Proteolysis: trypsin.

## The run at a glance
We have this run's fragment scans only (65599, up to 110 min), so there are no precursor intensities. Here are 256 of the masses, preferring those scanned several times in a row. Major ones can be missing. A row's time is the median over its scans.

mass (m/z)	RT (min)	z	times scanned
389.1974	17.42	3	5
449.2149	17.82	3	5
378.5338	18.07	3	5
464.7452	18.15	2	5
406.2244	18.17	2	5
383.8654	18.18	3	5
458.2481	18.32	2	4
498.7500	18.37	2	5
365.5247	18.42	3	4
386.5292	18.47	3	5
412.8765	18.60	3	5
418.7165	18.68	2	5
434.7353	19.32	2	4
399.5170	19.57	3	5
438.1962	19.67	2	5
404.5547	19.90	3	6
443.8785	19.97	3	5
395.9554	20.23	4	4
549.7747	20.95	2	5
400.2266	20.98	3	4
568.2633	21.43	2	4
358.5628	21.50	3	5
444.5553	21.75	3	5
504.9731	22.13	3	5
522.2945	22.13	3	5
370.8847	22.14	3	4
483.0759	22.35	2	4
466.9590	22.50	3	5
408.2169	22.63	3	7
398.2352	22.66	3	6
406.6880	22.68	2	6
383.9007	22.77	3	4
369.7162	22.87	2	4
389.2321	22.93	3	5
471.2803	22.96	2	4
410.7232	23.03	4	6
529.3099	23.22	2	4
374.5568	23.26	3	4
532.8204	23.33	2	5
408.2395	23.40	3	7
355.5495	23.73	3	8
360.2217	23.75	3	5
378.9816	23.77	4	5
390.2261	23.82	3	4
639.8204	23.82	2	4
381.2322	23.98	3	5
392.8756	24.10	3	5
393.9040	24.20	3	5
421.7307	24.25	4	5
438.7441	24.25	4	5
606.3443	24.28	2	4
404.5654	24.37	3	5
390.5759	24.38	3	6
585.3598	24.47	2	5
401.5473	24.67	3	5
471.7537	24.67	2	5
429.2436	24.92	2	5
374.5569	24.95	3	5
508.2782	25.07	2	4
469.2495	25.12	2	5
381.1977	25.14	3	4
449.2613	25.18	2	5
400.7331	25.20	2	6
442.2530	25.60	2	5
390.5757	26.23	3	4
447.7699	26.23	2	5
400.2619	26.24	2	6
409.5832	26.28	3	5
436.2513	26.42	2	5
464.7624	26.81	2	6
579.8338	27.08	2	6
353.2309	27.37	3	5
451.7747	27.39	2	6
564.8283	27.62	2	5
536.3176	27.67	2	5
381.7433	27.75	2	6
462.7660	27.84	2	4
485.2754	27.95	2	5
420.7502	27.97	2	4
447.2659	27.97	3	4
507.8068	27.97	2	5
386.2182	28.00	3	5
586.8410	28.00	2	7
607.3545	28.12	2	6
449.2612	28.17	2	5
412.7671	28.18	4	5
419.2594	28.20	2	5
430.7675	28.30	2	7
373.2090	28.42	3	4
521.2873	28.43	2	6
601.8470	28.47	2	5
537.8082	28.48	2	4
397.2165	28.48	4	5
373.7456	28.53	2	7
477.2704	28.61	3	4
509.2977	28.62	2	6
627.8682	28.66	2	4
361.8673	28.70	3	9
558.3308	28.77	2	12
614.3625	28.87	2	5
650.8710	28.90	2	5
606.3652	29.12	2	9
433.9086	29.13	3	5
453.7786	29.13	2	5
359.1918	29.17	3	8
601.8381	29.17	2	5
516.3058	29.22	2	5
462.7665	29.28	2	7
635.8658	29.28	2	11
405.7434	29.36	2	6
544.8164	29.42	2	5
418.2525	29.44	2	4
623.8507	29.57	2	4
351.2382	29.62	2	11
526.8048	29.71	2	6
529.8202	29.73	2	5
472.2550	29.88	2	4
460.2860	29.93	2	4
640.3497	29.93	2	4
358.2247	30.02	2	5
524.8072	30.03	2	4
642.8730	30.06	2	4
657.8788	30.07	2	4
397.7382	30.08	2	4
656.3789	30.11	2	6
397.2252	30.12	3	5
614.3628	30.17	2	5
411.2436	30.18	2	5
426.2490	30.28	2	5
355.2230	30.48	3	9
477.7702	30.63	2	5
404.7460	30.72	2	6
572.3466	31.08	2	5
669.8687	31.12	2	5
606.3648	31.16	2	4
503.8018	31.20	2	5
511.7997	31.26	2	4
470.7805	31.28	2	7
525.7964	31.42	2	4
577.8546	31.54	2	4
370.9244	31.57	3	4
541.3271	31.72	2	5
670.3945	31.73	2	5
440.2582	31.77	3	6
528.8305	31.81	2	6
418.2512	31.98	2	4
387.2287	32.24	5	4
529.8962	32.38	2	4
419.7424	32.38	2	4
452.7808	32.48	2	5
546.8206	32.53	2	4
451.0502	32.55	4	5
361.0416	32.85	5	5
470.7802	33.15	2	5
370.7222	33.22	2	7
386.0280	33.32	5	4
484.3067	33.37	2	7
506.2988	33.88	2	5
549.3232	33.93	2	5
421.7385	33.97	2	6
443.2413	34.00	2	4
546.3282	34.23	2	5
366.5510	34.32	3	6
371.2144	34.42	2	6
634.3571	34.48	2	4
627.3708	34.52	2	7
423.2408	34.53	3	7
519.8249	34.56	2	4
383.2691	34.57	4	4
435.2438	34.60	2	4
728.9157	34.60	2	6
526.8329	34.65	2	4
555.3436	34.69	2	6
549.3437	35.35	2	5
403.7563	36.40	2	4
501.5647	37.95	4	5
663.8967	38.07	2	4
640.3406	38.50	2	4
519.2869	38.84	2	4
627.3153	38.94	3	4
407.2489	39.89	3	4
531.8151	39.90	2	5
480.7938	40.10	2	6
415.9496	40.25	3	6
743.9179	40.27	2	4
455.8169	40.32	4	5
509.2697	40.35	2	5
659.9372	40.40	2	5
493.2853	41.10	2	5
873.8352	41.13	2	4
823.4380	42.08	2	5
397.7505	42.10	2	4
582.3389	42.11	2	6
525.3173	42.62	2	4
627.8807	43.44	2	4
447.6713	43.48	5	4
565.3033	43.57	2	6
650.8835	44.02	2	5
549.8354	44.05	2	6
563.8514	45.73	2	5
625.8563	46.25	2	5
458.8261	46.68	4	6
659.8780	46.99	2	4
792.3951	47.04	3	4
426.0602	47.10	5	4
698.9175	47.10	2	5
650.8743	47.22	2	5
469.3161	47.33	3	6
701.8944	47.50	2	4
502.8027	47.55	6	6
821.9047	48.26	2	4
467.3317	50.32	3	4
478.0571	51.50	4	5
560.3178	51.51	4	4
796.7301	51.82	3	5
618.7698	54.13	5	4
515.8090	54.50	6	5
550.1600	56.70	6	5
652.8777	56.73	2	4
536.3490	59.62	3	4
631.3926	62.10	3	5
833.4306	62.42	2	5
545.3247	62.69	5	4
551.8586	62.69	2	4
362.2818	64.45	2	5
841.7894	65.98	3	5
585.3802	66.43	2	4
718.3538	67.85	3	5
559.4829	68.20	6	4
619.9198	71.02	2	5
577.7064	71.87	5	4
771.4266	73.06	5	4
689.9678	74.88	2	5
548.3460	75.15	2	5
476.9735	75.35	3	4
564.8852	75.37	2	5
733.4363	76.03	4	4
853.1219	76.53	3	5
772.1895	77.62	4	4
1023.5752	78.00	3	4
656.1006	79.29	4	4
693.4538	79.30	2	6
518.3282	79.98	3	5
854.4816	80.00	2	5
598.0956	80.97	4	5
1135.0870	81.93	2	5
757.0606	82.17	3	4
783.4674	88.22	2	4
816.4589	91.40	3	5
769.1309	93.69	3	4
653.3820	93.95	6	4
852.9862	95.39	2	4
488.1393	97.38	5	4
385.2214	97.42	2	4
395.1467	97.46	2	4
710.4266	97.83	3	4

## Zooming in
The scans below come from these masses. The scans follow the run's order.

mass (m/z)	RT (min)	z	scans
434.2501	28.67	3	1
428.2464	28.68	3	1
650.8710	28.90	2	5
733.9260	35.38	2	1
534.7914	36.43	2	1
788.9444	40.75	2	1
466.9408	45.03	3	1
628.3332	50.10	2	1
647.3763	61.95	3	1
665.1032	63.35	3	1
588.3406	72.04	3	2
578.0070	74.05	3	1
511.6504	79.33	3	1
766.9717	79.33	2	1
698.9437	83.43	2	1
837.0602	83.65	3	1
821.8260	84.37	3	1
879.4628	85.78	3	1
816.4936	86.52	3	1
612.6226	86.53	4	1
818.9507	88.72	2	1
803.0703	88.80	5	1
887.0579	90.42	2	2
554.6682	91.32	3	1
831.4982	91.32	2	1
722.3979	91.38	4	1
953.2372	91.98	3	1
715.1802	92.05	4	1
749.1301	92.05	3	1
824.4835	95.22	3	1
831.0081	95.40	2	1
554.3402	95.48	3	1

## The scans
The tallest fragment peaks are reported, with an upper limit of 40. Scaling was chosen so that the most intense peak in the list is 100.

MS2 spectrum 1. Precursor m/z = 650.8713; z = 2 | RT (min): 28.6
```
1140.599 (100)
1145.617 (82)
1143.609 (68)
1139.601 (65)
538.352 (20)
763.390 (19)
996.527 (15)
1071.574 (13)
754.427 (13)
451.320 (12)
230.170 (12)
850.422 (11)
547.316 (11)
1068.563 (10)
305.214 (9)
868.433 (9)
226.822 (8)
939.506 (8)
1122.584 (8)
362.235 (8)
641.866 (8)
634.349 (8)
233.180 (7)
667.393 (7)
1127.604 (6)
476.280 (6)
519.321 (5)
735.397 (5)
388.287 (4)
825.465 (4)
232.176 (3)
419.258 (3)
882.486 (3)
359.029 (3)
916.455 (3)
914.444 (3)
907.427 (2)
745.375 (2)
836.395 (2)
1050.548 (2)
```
Fragment ions: 451.320 is y1; 538.352 is y2; 667.393 is y3; 754.427 is y4; 825.465 is y5; 882.486 is y6; 939.506 is y7; 362.235 is b1; 419.258 is b2; 476.280 is b3; 547.316 is b4; 634.349 is b5; 763.390 is b6; 850.422 is b7; 745.375 is b6-18; 519.321 is a4; 735.397 is a6; 641.866 is p-18(2+); 305.214 is tag ion
Proposed peptide: (tmtpro)-GGGASESK(tmtpro) (99%)

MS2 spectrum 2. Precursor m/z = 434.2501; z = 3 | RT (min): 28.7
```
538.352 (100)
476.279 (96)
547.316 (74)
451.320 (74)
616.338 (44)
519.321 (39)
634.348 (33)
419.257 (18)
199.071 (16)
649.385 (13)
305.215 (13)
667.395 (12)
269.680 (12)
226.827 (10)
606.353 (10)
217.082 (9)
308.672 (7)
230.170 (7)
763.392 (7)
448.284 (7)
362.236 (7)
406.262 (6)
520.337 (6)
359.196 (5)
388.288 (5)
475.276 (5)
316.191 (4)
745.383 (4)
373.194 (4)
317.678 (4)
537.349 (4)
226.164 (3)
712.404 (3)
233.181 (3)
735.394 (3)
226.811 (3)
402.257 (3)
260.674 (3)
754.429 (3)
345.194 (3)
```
The same neutral mass as scan 1, in a different charge state and at about the same time. The peaks in common include that scan's b3, b4, b5, b6, y1, y2, y3 and y4.
Fragment ions: 451.320 is y1; 226.164 is y1(2+); 538.352 is y2; 269.680 is y2(2+); 667.395 is y3; 754.429 is y4; 362.236 is b1; 419.257 is b2; 476.279 is b3; 547.316 is b4; 634.348 is b5; 763.392 is b6; 520.337 is y2-18; 260.674 is y2-18(2+); 649.385 is y3-18; 616.338 is b5-18; 745.383 is b6-18; 448.284 is a3; 519.321 is a4; 606.353 is a5; 735.394 is a6; 199.071 is int. SE-18; 217.082 is int. SE; 305.215 is tag ion
Proposed peptide: (tmtpro)-GGGASESK(tmtpro) (99%)

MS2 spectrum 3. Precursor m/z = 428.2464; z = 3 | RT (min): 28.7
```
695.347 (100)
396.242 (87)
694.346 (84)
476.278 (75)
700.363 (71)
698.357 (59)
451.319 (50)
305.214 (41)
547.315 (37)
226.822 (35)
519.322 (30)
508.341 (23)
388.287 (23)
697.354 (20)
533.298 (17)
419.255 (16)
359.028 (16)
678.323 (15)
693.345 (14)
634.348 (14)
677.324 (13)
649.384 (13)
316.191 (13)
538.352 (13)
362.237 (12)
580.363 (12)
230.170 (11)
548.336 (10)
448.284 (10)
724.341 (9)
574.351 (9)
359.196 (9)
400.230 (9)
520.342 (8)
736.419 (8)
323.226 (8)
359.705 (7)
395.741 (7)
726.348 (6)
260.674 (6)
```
Relative to scan 1, this peptide measures about 18.01 Da lighter. Recurring here: that scan's b1, b2, b3, b4, b5, y1 and y2. Shifted by that mass: that scan's y3 to 649.384, y4 to 736.419.
Fragment ions: 451.319 is y1; 538.352 is y2; 649.384 is y3; 736.419 is y4; 362.237 is b1; 419.255 is b2; 476.278 is b3; 547.315 is b4; 634.348 is b5; 520.342 is y2-18; 260.674 is y2-18(2+); 316.191 is y3-18(2+); 359.705 is y4-18(2+); 448.284 is a3; 519.322 is a4; 305.214 is tag ion
Proposed peptide: (tmtpro)-GGGASE(-h2o)SK(tmtpro) (70%); else (tmtpro)-GGGASES(-h2o)K(tmtpro) (10%); else (tmtpro)-GGGAS(-h2o)ESK(tmtpro) (5%)

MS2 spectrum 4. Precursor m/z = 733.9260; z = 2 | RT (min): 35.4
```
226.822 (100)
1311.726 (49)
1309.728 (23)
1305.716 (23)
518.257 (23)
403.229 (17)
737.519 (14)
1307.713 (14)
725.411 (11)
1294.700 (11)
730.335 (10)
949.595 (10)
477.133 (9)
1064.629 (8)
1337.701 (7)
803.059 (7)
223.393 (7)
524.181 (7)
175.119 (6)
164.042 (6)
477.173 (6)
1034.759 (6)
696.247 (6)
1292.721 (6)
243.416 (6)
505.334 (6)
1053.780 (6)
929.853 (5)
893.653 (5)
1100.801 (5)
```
Fragment ions: 175.119 is y1; 403.229 is y3; 518.257 is y4; 730.335 is y6; 737.519 is b1; 949.595 is b3; 1064.629 is b4; 725.411 is p-17(2+)
Proposed peptide: (tmtpro)-K(tmtpro)PDDVER (90%)

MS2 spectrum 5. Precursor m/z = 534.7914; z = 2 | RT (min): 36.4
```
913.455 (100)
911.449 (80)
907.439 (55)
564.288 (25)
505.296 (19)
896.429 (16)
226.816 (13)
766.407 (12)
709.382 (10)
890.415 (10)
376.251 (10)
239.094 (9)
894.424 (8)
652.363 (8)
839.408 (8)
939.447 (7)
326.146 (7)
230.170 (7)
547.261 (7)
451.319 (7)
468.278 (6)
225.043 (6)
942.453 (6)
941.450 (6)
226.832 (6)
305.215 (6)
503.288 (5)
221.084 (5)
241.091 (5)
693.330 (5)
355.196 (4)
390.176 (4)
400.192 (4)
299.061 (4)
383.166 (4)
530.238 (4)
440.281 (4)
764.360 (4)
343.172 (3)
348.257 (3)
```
Fragment ions: 564.288 is y5; 693.330 is y6; 376.251 is b1; 505.296 is b2; 652.363 is b3; 709.382 is b4; 766.407 is b5; 343.172 is y3-17; 400.192 is y4-17; 547.261 is y5-17; 348.257 is a1; 390.176 is int. FGGQ; 305.215 is tag ion
Proposed peptide: (tmtpro)-AQ(deam)FGGQR (99%)

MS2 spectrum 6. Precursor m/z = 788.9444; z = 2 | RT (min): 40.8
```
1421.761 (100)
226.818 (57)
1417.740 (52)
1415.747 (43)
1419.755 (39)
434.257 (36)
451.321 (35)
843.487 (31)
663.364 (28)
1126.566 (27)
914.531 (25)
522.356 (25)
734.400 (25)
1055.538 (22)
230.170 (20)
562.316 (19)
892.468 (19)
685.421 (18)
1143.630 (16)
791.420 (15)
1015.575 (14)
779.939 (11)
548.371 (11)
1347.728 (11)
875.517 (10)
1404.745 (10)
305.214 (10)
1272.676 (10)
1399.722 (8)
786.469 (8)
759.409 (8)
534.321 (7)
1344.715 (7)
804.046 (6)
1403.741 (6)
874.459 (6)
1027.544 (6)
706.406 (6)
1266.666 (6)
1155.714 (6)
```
Fragment ions: 451.321 is y1; 522.356 is y2; 685.421 is y3; 786.469 is y4; 843.487 is y5; 914.531 is y6; 1015.575 is y7; 1143.630 is y8; 434.257 is b1; 562.316 is b2; 663.364 is b3; 734.400 is b4; 791.420 is b5; 892.468 is b6; 1055.538 is b7; 1126.566 is b8; 874.459 is b6-18; 534.321 is a2; 706.406 is a4; 1027.544 is a7; 779.939 is p-18(2+); 305.214 is tag ion
Proposed peptide: (tmtpro)-EQTAGTYAK(tmtpro) (99%)

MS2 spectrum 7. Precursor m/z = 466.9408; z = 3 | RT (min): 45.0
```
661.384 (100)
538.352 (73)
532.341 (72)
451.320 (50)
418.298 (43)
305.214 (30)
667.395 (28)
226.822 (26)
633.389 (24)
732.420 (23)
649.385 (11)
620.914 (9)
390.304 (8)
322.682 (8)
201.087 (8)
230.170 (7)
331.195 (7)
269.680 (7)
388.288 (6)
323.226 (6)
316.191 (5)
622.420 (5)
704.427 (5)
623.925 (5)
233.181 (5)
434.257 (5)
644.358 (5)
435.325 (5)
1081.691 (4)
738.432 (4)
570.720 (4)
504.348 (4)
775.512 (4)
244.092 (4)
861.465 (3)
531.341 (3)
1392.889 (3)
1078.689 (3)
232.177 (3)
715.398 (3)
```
Fragment ions: 451.320 is y1; 538.352 is y2; 269.680 is y2(2+); 667.395 is y3; 738.432 is y4; 418.298 is b1; 532.341 is b2; 661.384 is b3; 732.420 is b4; 861.465 is b5; 649.385 is y3-18; 644.358 is b3-17; 715.398 is b4-17; 390.304 is a1; 504.348 is a2; 633.389 is a3; 704.427 is a4; 201.087 is int. EA; 244.092 is int. NE; 305.214 is tag ion
Proposed peptide: (tmtpro)-LNEAESK(tmtpro) (95%)

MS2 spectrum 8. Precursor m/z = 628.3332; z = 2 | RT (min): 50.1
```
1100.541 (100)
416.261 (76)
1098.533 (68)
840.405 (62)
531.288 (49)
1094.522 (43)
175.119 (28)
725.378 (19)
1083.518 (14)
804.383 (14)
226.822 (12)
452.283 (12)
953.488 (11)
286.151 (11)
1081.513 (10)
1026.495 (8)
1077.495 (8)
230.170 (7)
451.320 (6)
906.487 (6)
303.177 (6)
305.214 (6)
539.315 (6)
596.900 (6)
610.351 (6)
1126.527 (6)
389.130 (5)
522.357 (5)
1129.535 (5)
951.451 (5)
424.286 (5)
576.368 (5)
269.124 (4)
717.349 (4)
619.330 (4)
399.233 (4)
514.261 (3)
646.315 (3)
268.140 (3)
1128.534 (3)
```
Fragment ions: 175.119 is y1; 303.177 is y2; 416.261 is y3; 531.288 is y4; 646.315 is y5; 717.349 is y6; 804.383 is y7; 452.283 is b1; 539.315 is b2; 610.351 is b3; 725.378 is b4; 840.405 is b5; 953.488 is b6; 286.151 is y2-17; 399.233 is y3-17; 514.261 is y4-17; 424.286 is a1; 619.330 is p-18(2+); 389.130 is int. SADD; 305.214 is tag ion
Proposed peptide: (tmtpro)-FSADDIQR (99%)

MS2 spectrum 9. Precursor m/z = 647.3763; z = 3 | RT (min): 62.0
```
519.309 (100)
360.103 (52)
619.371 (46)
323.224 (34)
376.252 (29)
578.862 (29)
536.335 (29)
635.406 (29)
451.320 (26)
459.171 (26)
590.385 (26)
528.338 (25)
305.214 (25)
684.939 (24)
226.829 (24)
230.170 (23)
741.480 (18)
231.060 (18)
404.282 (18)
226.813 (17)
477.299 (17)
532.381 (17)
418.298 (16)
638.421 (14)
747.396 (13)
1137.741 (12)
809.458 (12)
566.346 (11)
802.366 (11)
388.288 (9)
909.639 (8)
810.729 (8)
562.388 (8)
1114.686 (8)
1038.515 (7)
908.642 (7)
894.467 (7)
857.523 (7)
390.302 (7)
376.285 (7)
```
Fragment ions: 451.320 is y1; 566.346 is y2; 528.338 is y4(2+); 578.862 is y5(2+); 635.406 is y6(2+); 684.939 is y7(2+); 741.480 is y8(2+); 231.060 is b2; 360.103 is b3; 459.171 is b4; 305.214 is tag ion
Proposed peptide: DDEVIVLTGK(tmtpro)DK(tmtpro) (99%)

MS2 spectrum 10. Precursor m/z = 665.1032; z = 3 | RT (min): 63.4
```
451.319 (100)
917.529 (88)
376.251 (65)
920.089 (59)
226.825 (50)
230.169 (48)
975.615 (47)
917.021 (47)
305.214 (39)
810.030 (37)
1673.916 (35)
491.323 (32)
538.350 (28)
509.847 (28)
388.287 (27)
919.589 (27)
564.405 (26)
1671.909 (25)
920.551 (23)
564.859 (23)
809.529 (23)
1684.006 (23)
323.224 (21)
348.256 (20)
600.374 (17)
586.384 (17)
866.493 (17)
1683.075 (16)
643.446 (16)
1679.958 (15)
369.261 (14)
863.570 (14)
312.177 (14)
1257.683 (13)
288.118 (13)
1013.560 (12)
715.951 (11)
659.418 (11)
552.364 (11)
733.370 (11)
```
Fragment ions: 451.319 is y1; 564.405 is y2; 975.615 is y6; 809.529 is y9(2+); 376.251 is b1; 586.384 is b3; 509.847 is b4(2+); 348.256 is a1; 643.446 is int. PIK(tmtpro); 305.214 is tag ion; 810.030 is y9(2+)+i
Proposed peptide: (tmtpro)-APIK(tmtpro)PNSIIK(tmtpro) (99%)

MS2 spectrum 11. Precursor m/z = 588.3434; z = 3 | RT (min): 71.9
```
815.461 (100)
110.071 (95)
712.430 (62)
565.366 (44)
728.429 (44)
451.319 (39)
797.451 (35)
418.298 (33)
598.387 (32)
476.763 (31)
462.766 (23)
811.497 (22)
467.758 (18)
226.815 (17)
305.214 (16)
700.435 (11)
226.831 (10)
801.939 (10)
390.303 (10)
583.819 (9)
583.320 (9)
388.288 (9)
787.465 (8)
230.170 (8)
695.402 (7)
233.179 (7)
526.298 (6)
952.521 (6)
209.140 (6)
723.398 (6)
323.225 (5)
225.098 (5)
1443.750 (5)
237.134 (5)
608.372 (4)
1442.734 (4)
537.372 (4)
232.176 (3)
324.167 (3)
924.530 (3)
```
Fragment ions: 451.319 is y1; 598.387 is y2; 712.430 is y3; 811.497 is y4; 418.298 is b1; 565.366 is b2; 728.429 is b3; 815.461 is b4; 952.521 is b5; 476.763 is b5(2+); 526.298 is b6(2+); 583.320 is b7(2+); 695.402 is y3-17; 797.451 is b4-18; 467.758 is b5-18(2+); 390.303 is a1; 537.372 is a2; 700.435 is a3; 787.465 is a4; 924.530 is a5; 209.140 is int. HV-28; 225.098 is int. SH; 237.134 is int. HV; 324.167 is int. SHV; 110.071 is H immonium; 305.214 is tag ion; 583.819 is b7(2+)+i
Proposed peptide: (tmtpro)-LFYSHVNFK(tmtpro) (99%)

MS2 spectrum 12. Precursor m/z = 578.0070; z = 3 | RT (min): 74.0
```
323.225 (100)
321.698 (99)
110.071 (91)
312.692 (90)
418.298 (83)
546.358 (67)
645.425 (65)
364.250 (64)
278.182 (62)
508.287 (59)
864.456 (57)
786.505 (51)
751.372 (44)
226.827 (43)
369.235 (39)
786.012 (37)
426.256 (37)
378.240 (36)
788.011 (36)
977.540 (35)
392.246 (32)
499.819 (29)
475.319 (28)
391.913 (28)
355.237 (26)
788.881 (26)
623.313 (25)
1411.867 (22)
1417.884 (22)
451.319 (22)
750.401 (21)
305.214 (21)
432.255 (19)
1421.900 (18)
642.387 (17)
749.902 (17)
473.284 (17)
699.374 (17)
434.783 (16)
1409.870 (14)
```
Fragment ions: 508.287 is y4; 623.313 is y5; 751.372 is y6; 864.456 is y7; 977.540 is y8; 418.298 is b1; 278.182 is b2(2+); 642.387 is b3; 321.698 is b3(2+); 378.240 is b4(2+); 434.783 is b5(2+); 312.692 is b3-18(2+); 369.235 is b4-18(2+); 110.071 is H immonium; 305.214 is tag ion
Proposed peptide: (tmtpro)-LHSLLLQDGYLR (99%)

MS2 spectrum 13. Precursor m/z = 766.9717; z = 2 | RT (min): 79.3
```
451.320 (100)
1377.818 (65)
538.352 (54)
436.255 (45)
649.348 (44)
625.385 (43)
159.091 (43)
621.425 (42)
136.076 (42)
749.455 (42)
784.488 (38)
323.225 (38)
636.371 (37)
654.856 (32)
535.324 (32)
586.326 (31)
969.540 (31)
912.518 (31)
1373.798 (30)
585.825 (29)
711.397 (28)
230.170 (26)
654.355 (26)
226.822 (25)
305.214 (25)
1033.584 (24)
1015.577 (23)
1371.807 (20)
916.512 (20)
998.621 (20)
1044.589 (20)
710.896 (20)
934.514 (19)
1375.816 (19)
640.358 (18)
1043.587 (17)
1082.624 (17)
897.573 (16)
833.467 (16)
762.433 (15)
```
Fragment ions: 451.320 is y1; 621.425 is y3; 784.488 is y4; 897.573 is y5; 998.621 is y6; 436.255 is b1; 535.324 is b2; 636.371 is b3; 749.455 is b4; 912.518 is b5; 969.540 is b6; 1082.624 is b7; 136.076 is Y immonium; 305.214 is tag ion
Proposed peptide: (tmtpro)-MVTLYGIK(tmtpro) (99%)

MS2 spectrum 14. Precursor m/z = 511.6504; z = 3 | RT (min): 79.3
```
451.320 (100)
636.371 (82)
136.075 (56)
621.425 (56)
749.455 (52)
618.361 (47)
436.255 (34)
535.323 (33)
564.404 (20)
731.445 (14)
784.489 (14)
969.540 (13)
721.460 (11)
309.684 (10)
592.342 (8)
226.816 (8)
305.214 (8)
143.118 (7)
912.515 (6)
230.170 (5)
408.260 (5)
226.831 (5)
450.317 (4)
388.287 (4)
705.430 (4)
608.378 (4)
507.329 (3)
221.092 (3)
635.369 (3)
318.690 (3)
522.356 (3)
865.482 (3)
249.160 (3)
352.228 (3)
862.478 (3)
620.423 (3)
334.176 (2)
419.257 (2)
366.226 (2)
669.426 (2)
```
The same neutral mass as scan 13, at another charge and at about the same time. Recurring here: scan 13's b2, b3, b4, b5, b6, y1, y3 and y4.
Fragment ions: 451.320 is y1; 564.404 is y2; 621.425 is y3; 784.489 is y4; 436.255 is b1; 535.323 is b2; 636.371 is b3; 749.455 is b4; 912.515 is b5; 969.540 is b6; 618.361 is b3-18; 731.445 is b4-18; 408.260 is a1; 507.329 is a2; 608.378 is a3; 721.460 is a4; 221.092 is int. YG; 334.176 is int. LYG; 136.075 is Y immonium; 305.214 is tag ion
Proposed peptide: (tmtpro)-MVTLYGIK(tmtpro) (99%)

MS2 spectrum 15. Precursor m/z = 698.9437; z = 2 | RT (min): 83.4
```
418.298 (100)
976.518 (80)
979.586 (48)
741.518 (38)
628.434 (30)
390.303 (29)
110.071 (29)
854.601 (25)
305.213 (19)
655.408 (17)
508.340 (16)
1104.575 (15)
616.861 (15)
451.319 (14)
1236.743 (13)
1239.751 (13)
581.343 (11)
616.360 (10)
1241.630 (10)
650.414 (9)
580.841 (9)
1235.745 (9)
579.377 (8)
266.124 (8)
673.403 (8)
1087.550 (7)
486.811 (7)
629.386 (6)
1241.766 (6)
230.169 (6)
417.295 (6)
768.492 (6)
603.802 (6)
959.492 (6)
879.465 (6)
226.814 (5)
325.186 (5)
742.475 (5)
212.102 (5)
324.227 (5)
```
Fragment ions: 451.319 is y1; 508.340 is y2; 655.408 is y3; 768.492 is y4; 979.586 is y6; 418.298 is b1; 629.386 is b3; 742.475 is b4; 390.303 is a1; 325.186 is int. PNI; 305.213 is tag ion
Proposed peptide: (tmtpro)-LPNIFGK(tmtpro) (98%)
Likely co-fragmented peptide: (tmtpro)-IPLLIHQPSYNLLNR/3 at m/z 699.08, with 628.434 is b3; 741.518 is b4; 854.601 is b5; 879.465 is y7; 976.518 is y8; 1104.575 is y9; 1241.630 is y10

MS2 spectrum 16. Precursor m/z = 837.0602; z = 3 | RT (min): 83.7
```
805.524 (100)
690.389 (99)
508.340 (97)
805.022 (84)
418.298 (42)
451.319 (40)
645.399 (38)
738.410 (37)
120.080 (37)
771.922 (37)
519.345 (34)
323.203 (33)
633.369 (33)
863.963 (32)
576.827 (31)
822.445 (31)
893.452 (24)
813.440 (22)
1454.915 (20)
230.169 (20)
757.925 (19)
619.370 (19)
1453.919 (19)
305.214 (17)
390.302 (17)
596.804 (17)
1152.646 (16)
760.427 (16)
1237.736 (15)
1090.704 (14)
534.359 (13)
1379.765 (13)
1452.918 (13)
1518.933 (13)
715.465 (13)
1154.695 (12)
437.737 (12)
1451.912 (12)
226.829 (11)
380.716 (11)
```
Fragment ions: 893.452 is b6; 120.080 is F immonium; 305.214 is tag ion
Proposed peptide: (tmtpro)-SGDTVEMEMFNAQGESIFGR (60%); else something else (40%)

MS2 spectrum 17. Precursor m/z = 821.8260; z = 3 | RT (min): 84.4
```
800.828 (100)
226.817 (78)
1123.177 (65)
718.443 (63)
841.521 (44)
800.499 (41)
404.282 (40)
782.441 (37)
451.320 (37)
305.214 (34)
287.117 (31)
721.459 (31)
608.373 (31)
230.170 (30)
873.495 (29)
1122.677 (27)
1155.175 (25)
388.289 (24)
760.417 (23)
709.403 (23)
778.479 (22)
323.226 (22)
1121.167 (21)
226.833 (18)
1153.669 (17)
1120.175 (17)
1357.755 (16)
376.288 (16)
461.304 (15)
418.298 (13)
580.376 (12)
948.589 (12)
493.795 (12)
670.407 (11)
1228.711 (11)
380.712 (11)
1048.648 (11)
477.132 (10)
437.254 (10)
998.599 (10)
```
Fragment ions: 451.320 is y1; 782.441 is y4; 404.282 is b1; 461.304 is b2; 608.373 is b3; 721.459 is b4; 778.479 is b5; 948.589 is b7; 841.521 is b11(2+); 718.443 is y4-64; 376.288 is a1; 580.376 is a3; 800.499 is p-64(3+); 305.214 is tag ion; 800.828 is p-64(3+)+i
Proposed peptide: (tmtpro)-VGFIGLGIMGK(tmtpro)PM(ox)SK(tmtpro) (99%)

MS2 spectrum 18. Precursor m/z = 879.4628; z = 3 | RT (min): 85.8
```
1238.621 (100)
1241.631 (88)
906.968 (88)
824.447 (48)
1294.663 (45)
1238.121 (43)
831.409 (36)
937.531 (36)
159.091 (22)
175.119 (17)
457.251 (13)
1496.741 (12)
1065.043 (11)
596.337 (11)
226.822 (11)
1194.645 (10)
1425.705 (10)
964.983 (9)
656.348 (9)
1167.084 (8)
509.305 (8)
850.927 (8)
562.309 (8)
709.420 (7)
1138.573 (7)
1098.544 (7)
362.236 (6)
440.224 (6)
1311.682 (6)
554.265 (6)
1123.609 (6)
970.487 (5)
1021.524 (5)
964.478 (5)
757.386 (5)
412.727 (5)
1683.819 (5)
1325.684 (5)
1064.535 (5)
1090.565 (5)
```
Fragment ions: 175.119 is y1; 457.251 is y4; 831.409 is y7; 1311.682 is y11; 656.348 is y11(2+); 757.386 is y13(2+); 906.968 is y15(2+); 964.478 is y16(2+); 1064.535 is y18(2+); 362.236 is b1; 509.305 is b2; 596.337 is b3; 709.420 is b4; 824.447 is b5; 937.531 is b6; 1123.609 is b7; 1194.645 is b8; 1325.684 is b9; 1090.565 is b16(2+); 440.224 is y4-17; 554.265 is y5-17; 970.487 is y8-17; 1098.544 is y9-17; 1294.663 is y11-17; 1425.705 is y12-17; 1496.741 is y13-17; 159.091 is W immonium; 964.983 is y16(2+)+i; 1065.043 is y18(2+)+i
Proposed peptide: (tmtpro)-GFSIDLWAMPVQRPYNPNAR (99%)

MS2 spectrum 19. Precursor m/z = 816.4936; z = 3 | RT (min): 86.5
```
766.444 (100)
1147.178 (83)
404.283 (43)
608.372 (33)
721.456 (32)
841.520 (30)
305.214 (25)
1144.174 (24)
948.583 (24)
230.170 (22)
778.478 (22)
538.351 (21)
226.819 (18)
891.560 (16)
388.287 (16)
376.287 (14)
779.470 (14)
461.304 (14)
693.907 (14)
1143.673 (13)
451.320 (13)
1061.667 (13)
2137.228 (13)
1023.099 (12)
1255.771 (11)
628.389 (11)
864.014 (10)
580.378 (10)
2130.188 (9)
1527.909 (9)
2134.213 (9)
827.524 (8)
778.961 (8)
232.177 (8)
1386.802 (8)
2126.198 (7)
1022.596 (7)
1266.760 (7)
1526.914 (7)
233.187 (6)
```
Relative to scan 17, the neutral mass is about 16.00 Da lighter. Shared peaks include that scan's b1, b2, b3, b4, b5, b7, b11(2+) and y1. Shifted by that mass: scan 17's y4 to 766.444.
Fragment ions: 451.320 is y1; 538.351 is y2; 766.444 is y4; 1255.771 is y6; 628.389 is y6(2+); 1386.802 is y7; 693.907 is y7(2+); 778.961 is y9(2+); 864.014 is y11(2+); 1022.596 is y14(2+); 404.283 is b1; 461.304 is b2; 608.372 is b3; 721.456 is b4; 778.478 is b5; 891.560 is b6; 948.583 is b7; 1061.667 is b8; 841.520 is b11(2+); 376.287 is a1; 580.378 is a3; 305.214 is tag ion; 1023.099 is y14(2+)+i
Proposed peptide: (tmtpro)-VGFIGLGIMGK(tmtpro)PMSK(tmtpro) (99%)

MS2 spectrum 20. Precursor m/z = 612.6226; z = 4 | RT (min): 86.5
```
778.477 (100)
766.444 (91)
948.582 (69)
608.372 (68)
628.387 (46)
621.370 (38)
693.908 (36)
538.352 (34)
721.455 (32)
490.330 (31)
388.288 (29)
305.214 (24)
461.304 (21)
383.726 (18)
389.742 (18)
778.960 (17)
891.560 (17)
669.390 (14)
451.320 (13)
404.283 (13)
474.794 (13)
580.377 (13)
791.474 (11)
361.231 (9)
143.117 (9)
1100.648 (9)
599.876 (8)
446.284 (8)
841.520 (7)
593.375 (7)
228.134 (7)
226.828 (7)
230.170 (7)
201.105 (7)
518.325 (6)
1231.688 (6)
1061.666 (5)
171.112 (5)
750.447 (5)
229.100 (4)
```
Same neutral mass as scan 19, at another charge and at about the same time. Shared peaks include scan 19's b8, b11(2+), y1, y2, y4, y6(2+), y7(2+) and y9(2+).
Fragment ions: 451.320 is y1; 538.352 is y2; 669.390 is y3; 766.444 is y4; 383.726 is y4(2+); 599.876 is y5(2+); 628.387 is y6(2+); 693.908 is y7(2+); 750.447 is y8(2+); 778.960 is y9(2+); 404.283 is b1; 461.304 is b2; 608.372 is b3; 721.455 is b4; 778.477 is b5; 891.560 is b6; 948.582 is b7; 1061.666 is b8; 841.520 is b11(2+); 580.377 is a3; 143.117 is int. IG-28; 171.112 is int. IG; 201.105 is int. PM-28; 228.134 is int. GLG; 229.100 is int. PM; 490.330 is int. GK(tmtpro); 621.370 is int. MGK(tmtpro); 305.214 is tag ion
Proposed peptide: (tmtpro)-VGFIGLGIMGK(tmtpro)PMSK(tmtpro) (99%)

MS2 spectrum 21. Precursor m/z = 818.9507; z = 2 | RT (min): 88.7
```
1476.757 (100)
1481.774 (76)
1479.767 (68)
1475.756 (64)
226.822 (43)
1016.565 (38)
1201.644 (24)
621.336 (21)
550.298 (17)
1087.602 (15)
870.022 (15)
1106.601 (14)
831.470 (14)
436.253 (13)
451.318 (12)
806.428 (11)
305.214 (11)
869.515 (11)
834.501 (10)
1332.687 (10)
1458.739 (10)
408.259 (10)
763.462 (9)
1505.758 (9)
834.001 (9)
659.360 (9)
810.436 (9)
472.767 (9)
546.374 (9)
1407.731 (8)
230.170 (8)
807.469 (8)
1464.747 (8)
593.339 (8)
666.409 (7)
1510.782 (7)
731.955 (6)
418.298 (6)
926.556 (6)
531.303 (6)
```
Fragment ions: 531.303 is y4; 659.360 is y6; 806.428 is y7; 1016.565 is y9; 1087.602 is y10; 1201.644 is y11; 436.253 is b1; 550.298 is b2; 621.336 is b3; 831.470 is b5; 1106.601 is b8; 408.259 is a1; 593.339 is a3; 810.436 is p-17(2+); 305.214 is tag ion
Proposed peptide: (tmtpro)-MNAPIFGAWLGR (99%)

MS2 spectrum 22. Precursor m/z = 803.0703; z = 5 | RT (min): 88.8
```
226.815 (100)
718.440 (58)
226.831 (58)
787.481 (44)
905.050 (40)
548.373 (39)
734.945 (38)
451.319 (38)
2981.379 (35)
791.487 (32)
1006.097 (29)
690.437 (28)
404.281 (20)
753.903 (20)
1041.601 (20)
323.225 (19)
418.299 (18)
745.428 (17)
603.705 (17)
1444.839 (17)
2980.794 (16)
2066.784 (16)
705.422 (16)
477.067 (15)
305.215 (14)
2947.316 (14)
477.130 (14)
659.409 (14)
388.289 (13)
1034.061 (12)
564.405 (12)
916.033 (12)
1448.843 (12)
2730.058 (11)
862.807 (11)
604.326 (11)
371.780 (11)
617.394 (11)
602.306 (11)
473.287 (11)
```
Fragment ions: 451.319 is y1; 548.373 is y2; 787.481 is y9(2+); 916.033 is y11(2+); 404.281 is b1; 734.945 is b7(2+); 791.487 is b8(2+); 905.050 is b11(2+); 1006.097 is b13(2+); 1041.601 is b14(2+); 659.409 is y3-17; 305.215 is tag ion
Proposed peptide: (tmtpro)-VWIFK(tmtpro)GEILGGMAAVEQPEK(tmtpro)PAAQPK(tmtpro) (90%)

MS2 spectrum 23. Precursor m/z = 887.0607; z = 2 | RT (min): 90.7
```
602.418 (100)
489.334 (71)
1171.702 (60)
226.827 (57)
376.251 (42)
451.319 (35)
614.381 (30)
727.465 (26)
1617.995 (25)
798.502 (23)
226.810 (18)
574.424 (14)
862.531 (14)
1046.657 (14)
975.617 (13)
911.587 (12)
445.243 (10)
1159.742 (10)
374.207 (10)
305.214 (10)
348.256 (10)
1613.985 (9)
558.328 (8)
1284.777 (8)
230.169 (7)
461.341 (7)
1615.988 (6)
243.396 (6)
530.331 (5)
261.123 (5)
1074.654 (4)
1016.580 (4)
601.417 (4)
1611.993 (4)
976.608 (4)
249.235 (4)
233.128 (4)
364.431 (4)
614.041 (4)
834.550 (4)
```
Fragment ions: 451.319 is y1; 614.381 is y2; 727.465 is y3; 798.502 is y4; 911.587 is y5; 1074.654 is y6; 1171.702 is y7; 1284.777 is y8; 376.251 is b1; 489.334 is b2; 602.418 is b3; 862.531 is b5; 975.617 is b6; 1046.657 is b7; 1159.742 is b8; 348.256 is a1; 461.341 is a2; 574.424 is a3; 233.128 is int. PY-28; 261.123 is int. PY; 374.207 is int. LPY; 445.243 is int. PYLA; 558.328 is int. PYLAL; 305.214 is tag ion
Proposed peptide: (tmtpro)-ALLPYLALYK(tmtpro) (99%)

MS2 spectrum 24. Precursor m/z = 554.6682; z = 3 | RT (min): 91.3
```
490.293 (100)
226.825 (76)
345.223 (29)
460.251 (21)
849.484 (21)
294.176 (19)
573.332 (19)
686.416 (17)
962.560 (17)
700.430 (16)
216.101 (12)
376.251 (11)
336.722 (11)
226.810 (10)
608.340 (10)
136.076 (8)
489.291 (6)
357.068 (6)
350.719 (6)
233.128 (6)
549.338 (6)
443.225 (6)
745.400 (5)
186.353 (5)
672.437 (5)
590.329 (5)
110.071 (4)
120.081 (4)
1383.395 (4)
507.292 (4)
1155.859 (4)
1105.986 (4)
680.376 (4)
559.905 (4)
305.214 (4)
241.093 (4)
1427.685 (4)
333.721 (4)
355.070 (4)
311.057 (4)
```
Fragment ions: 345.223 is y3; 460.251 is y4; 573.332 is y5; 686.416 is y6; 849.484 is y7; 962.560 is y8; 376.251 is b1; 490.293 is b2; 700.430 is b4; 443.225 is y4-17; 672.437 is a4; 136.076 is Y immonium; 305.214 is tag ion
Proposed peptide: (tmtpro)-ANPLLYLIN(deam)GLR (99%)

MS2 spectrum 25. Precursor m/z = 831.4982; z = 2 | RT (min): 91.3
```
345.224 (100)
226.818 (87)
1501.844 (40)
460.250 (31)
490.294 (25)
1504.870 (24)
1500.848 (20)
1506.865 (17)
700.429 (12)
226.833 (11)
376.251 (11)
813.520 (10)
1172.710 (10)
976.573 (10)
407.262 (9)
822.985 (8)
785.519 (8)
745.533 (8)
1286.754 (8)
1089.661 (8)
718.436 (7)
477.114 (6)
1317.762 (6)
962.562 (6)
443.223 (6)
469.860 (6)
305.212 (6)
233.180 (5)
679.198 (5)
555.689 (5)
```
Same neutral mass as scan 24, in a different charge state and at about the same time. Shared peaks include that scan's b1, b2, b4, y3, y4 and y8.
Fragment ions: 345.224 is y3; 460.250 is y4; 962.562 is y8; 1172.710 is y10; 1286.754 is y11; 376.251 is b1; 490.294 is b2; 700.429 is b4; 813.520 is b5; 976.573 is b6; 1089.661 is b7; 1317.762 is b9; 443.223 is y4-17; 785.519 is a5; 822.985 is p-17(2+); 305.212 is tag ion
Proposed peptide: (tmtpro)-ANPLLYLIN(deam)GLR (99%)

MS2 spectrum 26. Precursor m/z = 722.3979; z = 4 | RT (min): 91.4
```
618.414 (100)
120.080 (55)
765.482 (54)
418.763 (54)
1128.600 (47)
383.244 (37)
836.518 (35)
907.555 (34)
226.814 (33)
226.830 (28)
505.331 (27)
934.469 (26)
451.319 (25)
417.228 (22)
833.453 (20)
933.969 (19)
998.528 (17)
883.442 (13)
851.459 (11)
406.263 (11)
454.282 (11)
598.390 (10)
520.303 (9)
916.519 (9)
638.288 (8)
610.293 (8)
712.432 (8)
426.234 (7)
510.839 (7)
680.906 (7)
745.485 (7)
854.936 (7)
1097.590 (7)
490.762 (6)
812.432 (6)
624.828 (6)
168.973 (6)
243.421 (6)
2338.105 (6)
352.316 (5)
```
Fragment ions: 451.319 is y1; 598.390 is y2; 712.432 is y3; 916.519 is y5; 1128.600 is y7; 854.936 is y12(2+); 883.442 is y13(2+); 933.969 is y14(2+); 406.263 is b1; 505.331 is b2; 618.414 is b3; 765.482 is b4; 836.518 is b5; 907.555 is b6; 120.080 is F immonium; 934.469 is y14(2+)+i
Proposed peptide: (tmtpro)-TVLFAALTGSLENHPDGFNFK(tmtpro) (99%)

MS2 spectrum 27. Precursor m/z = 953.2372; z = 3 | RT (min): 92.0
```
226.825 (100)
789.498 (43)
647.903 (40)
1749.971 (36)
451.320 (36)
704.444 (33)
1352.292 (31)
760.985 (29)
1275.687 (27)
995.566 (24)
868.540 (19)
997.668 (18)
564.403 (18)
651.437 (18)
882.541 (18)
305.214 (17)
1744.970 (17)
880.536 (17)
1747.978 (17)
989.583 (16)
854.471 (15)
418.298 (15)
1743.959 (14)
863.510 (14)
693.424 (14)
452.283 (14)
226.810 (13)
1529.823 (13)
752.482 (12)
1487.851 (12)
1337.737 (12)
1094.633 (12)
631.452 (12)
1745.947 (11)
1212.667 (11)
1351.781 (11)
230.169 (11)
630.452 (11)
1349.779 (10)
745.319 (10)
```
Fragment ions: 451.320 is y1; 564.403 is y2; 651.437 is y3; 752.482 is y4; 880.536 is y5; 995.566 is y6; 1094.633 is y7; 1337.737 is y9; 452.283 is b1; 997.668 is b3; 647.903 is b6(2+); 704.444 is b7(2+); 760.985 is b8(2+); 789.498 is b9(2+); 882.541 is b10(2+); 989.583 is b12(2+); 863.510 is y5-17; 305.214 is tag ion
Proposed peptide: (tmtpro)-FIK(tmtpro)PAELLGWVDQTSLK(tmtpro) (99%)

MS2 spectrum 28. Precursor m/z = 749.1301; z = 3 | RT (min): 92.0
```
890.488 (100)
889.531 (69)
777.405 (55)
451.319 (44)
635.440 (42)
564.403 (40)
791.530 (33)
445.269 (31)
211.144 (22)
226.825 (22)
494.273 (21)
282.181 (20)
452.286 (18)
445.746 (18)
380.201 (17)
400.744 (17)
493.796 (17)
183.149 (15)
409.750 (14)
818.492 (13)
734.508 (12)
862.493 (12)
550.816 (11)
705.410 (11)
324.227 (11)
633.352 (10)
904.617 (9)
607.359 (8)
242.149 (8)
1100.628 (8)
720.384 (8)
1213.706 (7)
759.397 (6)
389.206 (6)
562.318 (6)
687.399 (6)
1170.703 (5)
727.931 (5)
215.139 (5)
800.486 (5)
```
Fragment ions: 451.319 is y1; 564.403 is y2; 635.440 is y3; 734.508 is y4; 791.530 is y5; 904.617 is y6; 562.318 is b3; 633.352 is b4; 720.384 is b5; 777.405 is b6; 890.488 is b7; 1100.628 is b9; 1213.706 is b10; 759.397 is b6-18; 862.493 is a7; 183.149 is int. LP-28; 211.144 is int. LP; 242.149 is int. LQ; 324.227 is int. LPL; 452.286 is int. PLLQ
Proposed peptide: (tmtpro)-ADAASGLPLLQLGVALK(tmtpro) (99%)

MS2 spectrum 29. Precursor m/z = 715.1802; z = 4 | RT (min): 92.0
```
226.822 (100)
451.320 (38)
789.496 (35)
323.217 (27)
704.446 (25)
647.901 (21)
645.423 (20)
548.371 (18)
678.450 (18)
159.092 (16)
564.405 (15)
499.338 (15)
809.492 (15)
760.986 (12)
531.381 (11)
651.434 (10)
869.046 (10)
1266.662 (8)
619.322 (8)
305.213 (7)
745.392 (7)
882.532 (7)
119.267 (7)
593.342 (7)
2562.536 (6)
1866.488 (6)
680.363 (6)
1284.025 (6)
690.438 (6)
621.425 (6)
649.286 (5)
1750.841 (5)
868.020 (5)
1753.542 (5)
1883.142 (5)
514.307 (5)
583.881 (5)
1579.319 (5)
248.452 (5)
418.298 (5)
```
Same neutral mass as scan 27, in a different charge state and at about the same time. The peaks in common include that scan's b6(2+), b7(2+), b8(2+), b9(2+), b10(2+), y1, y2 and y3.
Fragment ions: 451.320 is y1; 564.405 is y2; 651.434 is y3; 499.338 is b3(2+); 647.901 is b6(2+); 704.446 is b7(2+); 760.986 is b8(2+); 789.496 is b9(2+); 882.532 is b10(2+); 159.092 is W immonium; 305.213 is tag ion
Proposed peptide: (tmtpro)-FIK(tmtpro)PAELLGWVDQTSLK(tmtpro) (98%)

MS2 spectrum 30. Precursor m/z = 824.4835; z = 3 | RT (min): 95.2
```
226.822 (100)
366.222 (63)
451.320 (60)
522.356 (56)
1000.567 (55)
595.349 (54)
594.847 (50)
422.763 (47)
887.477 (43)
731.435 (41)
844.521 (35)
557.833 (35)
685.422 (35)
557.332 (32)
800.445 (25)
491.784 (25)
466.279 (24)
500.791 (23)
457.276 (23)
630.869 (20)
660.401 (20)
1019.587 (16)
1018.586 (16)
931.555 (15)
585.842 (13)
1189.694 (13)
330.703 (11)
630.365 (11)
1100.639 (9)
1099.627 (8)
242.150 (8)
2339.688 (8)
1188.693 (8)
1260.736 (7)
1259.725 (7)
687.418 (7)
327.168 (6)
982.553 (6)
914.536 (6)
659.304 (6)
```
Fragment ions: 451.320 is y1; 522.356 is y2; 685.422 is y3; 800.445 is y4; 887.477 is y5; 1000.567 is y6; 500.791 is y6(2+); 1099.627 is y7; 660.401 is b3; 731.435 is b4; 844.521 is b5; 931.555 is b6; 1018.586 is b7; 1188.693 is b9; 1259.725 is b10; 982.553 is y6-18; 491.784 is y6-18(2+); 914.536 is b6-17; 242.150 is int. IGA; 1019.587 is b7+i; 1100.639 is y7+i; 1260.736 is b10+i
Proposed peptide: (tmtpro)-INQALSSIGALVLSDYAK(tmtpro) (99%)

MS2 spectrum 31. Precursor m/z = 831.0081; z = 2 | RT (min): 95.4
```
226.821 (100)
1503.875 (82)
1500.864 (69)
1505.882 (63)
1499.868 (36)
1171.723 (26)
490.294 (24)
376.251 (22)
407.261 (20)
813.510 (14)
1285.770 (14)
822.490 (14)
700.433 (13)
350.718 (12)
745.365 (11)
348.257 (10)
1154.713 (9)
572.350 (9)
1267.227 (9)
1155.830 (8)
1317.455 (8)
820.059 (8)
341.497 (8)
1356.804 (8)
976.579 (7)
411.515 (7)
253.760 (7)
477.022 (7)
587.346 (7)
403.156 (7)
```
Relative to scan 25, the neutral mass is about 0.98 Da lighter. The peaks in common include scan 25's b1, b2, b4, b5 and b6. Moved by the same mass: that scan's y10 to 1171.723, y11 to 1285.770.
Fragment ions: 572.350 is y5; 1171.723 is y10; 1285.770 is y11; 376.251 is b1; 490.294 is b2; 587.346 is b3; 700.433 is b4; 813.510 is b5; 976.579 is b6; 348.257 is a1; 822.490 is p-17(2+)
Proposed peptide: (tmtpro)-ANPLLYLINGLR (99%)

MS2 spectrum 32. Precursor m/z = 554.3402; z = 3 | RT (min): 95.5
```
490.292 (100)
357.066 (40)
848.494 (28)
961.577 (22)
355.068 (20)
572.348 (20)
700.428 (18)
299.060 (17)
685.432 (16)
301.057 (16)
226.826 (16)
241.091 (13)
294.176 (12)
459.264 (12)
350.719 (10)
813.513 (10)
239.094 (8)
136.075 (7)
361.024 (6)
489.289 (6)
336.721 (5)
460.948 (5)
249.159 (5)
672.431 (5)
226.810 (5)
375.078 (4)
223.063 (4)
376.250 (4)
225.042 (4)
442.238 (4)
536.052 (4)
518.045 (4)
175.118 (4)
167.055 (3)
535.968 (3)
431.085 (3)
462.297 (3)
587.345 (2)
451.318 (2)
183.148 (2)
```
Same neutral mass as scan 31, at another charge and at about the same time. Shared peaks include scan 31's b1, b2, b3, b4, b5 and y5.
Fragment ions: 175.118 is y1; 459.264 is y4; 572.348 is y5; 685.432 is y6; 848.494 is y7; 961.577 is y8; 376.250 is b1; 490.292 is b2; 587.345 is b3; 700.428 is b4; 813.513 is b5; 442.238 is y4-17; 462.297 is a2; 672.431 is a4; 136.075 is Y immonium
Proposed peptide: (tmtpro)-ANPLLYLINGLR (99%)

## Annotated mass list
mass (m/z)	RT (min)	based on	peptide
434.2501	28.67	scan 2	(tmtpro)-GGGASESK(tmtpro)
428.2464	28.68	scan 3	(tmtpro)-GGGASE(-h2o)SK(tmtpro) (site uncertain)
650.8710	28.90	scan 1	(tmtpro)-GGGASESK(tmtpro)
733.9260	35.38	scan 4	(tmtpro)-K(tmtpro)PDDVER
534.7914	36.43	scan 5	(tmtpro)-AQ(deam)FGGQR
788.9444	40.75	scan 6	(tmtpro)-EQTAGTYAK(tmtpro)
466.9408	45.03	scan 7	(tmtpro)-LNEAESK(tmtpro)
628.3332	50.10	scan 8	(tmtpro)-FSADDIQR
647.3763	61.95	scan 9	DDEVIVLTGK(tmtpro)DK(tmtpro)
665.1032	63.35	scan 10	(tmtpro)-APIK(tmtpro)PNSIIK(tmtpro)
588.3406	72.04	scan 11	(tmtpro)-LFYSHVNFK(tmtpro)
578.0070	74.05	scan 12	(tmtpro)-LHSLLLQDGYLR
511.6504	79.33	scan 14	(tmtpro)-MVTLYGIK(tmtpro)
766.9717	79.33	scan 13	(tmtpro)-MVTLYGIK(tmtpro)
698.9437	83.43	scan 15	(tmtpro)-LPNIFGK(tmtpro)
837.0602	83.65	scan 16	(tmtpro)-SGDTVEMEMFNAQGESIFGR (uncertain)
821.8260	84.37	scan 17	(tmtpro)-VGFIGLGIMGK(tmtpro)PM(ox)SK(tmtpro)
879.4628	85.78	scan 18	(tmtpro)-GFSIDLWAMPVQRPYNPNAR
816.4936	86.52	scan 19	(tmtpro)-VGFIGLGIMGK(tmtpro)PMSK(tmtpro)
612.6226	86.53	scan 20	(tmtpro)-VGFIGLGIMGK(tmtpro)PMSK(tmtpro)
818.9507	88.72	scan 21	(tmtpro)-MNAPIFGAWLGR
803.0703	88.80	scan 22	(tmtpro)-VWIFK(tmtpro)GEILGGMAAVEQPEK(tmtpro)PAAQPK(tmtpro)
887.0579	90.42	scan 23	(tmtpro)-ALLPYLALYK(tmtpro)
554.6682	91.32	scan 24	(tmtpro)-ANPLLYLIN(deam)GLR
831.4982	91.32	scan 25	(tmtpro)-ANPLLYLIN(deam)GLR
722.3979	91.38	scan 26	(tmtpro)-TVLFAALTGSLENHPDGFNFK(tmtpro)
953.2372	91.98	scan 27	(tmtpro)-FIK(tmtpro)PAELLGWVDQTSLK(tmtpro)
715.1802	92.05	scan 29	(tmtpro)-FIK(tmtpro)PAELLGWVDQTSLK(tmtpro)
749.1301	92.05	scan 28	(tmtpro)-ADAASGLPLLQLGVALK(tmtpro)
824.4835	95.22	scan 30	(tmtpro)-INQALSSIGALVLSDYAK(tmtpro)
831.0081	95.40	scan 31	(tmtpro)-ANPLLYLINGLR
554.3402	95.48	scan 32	(tmtpro)-ANPLLYLINGLR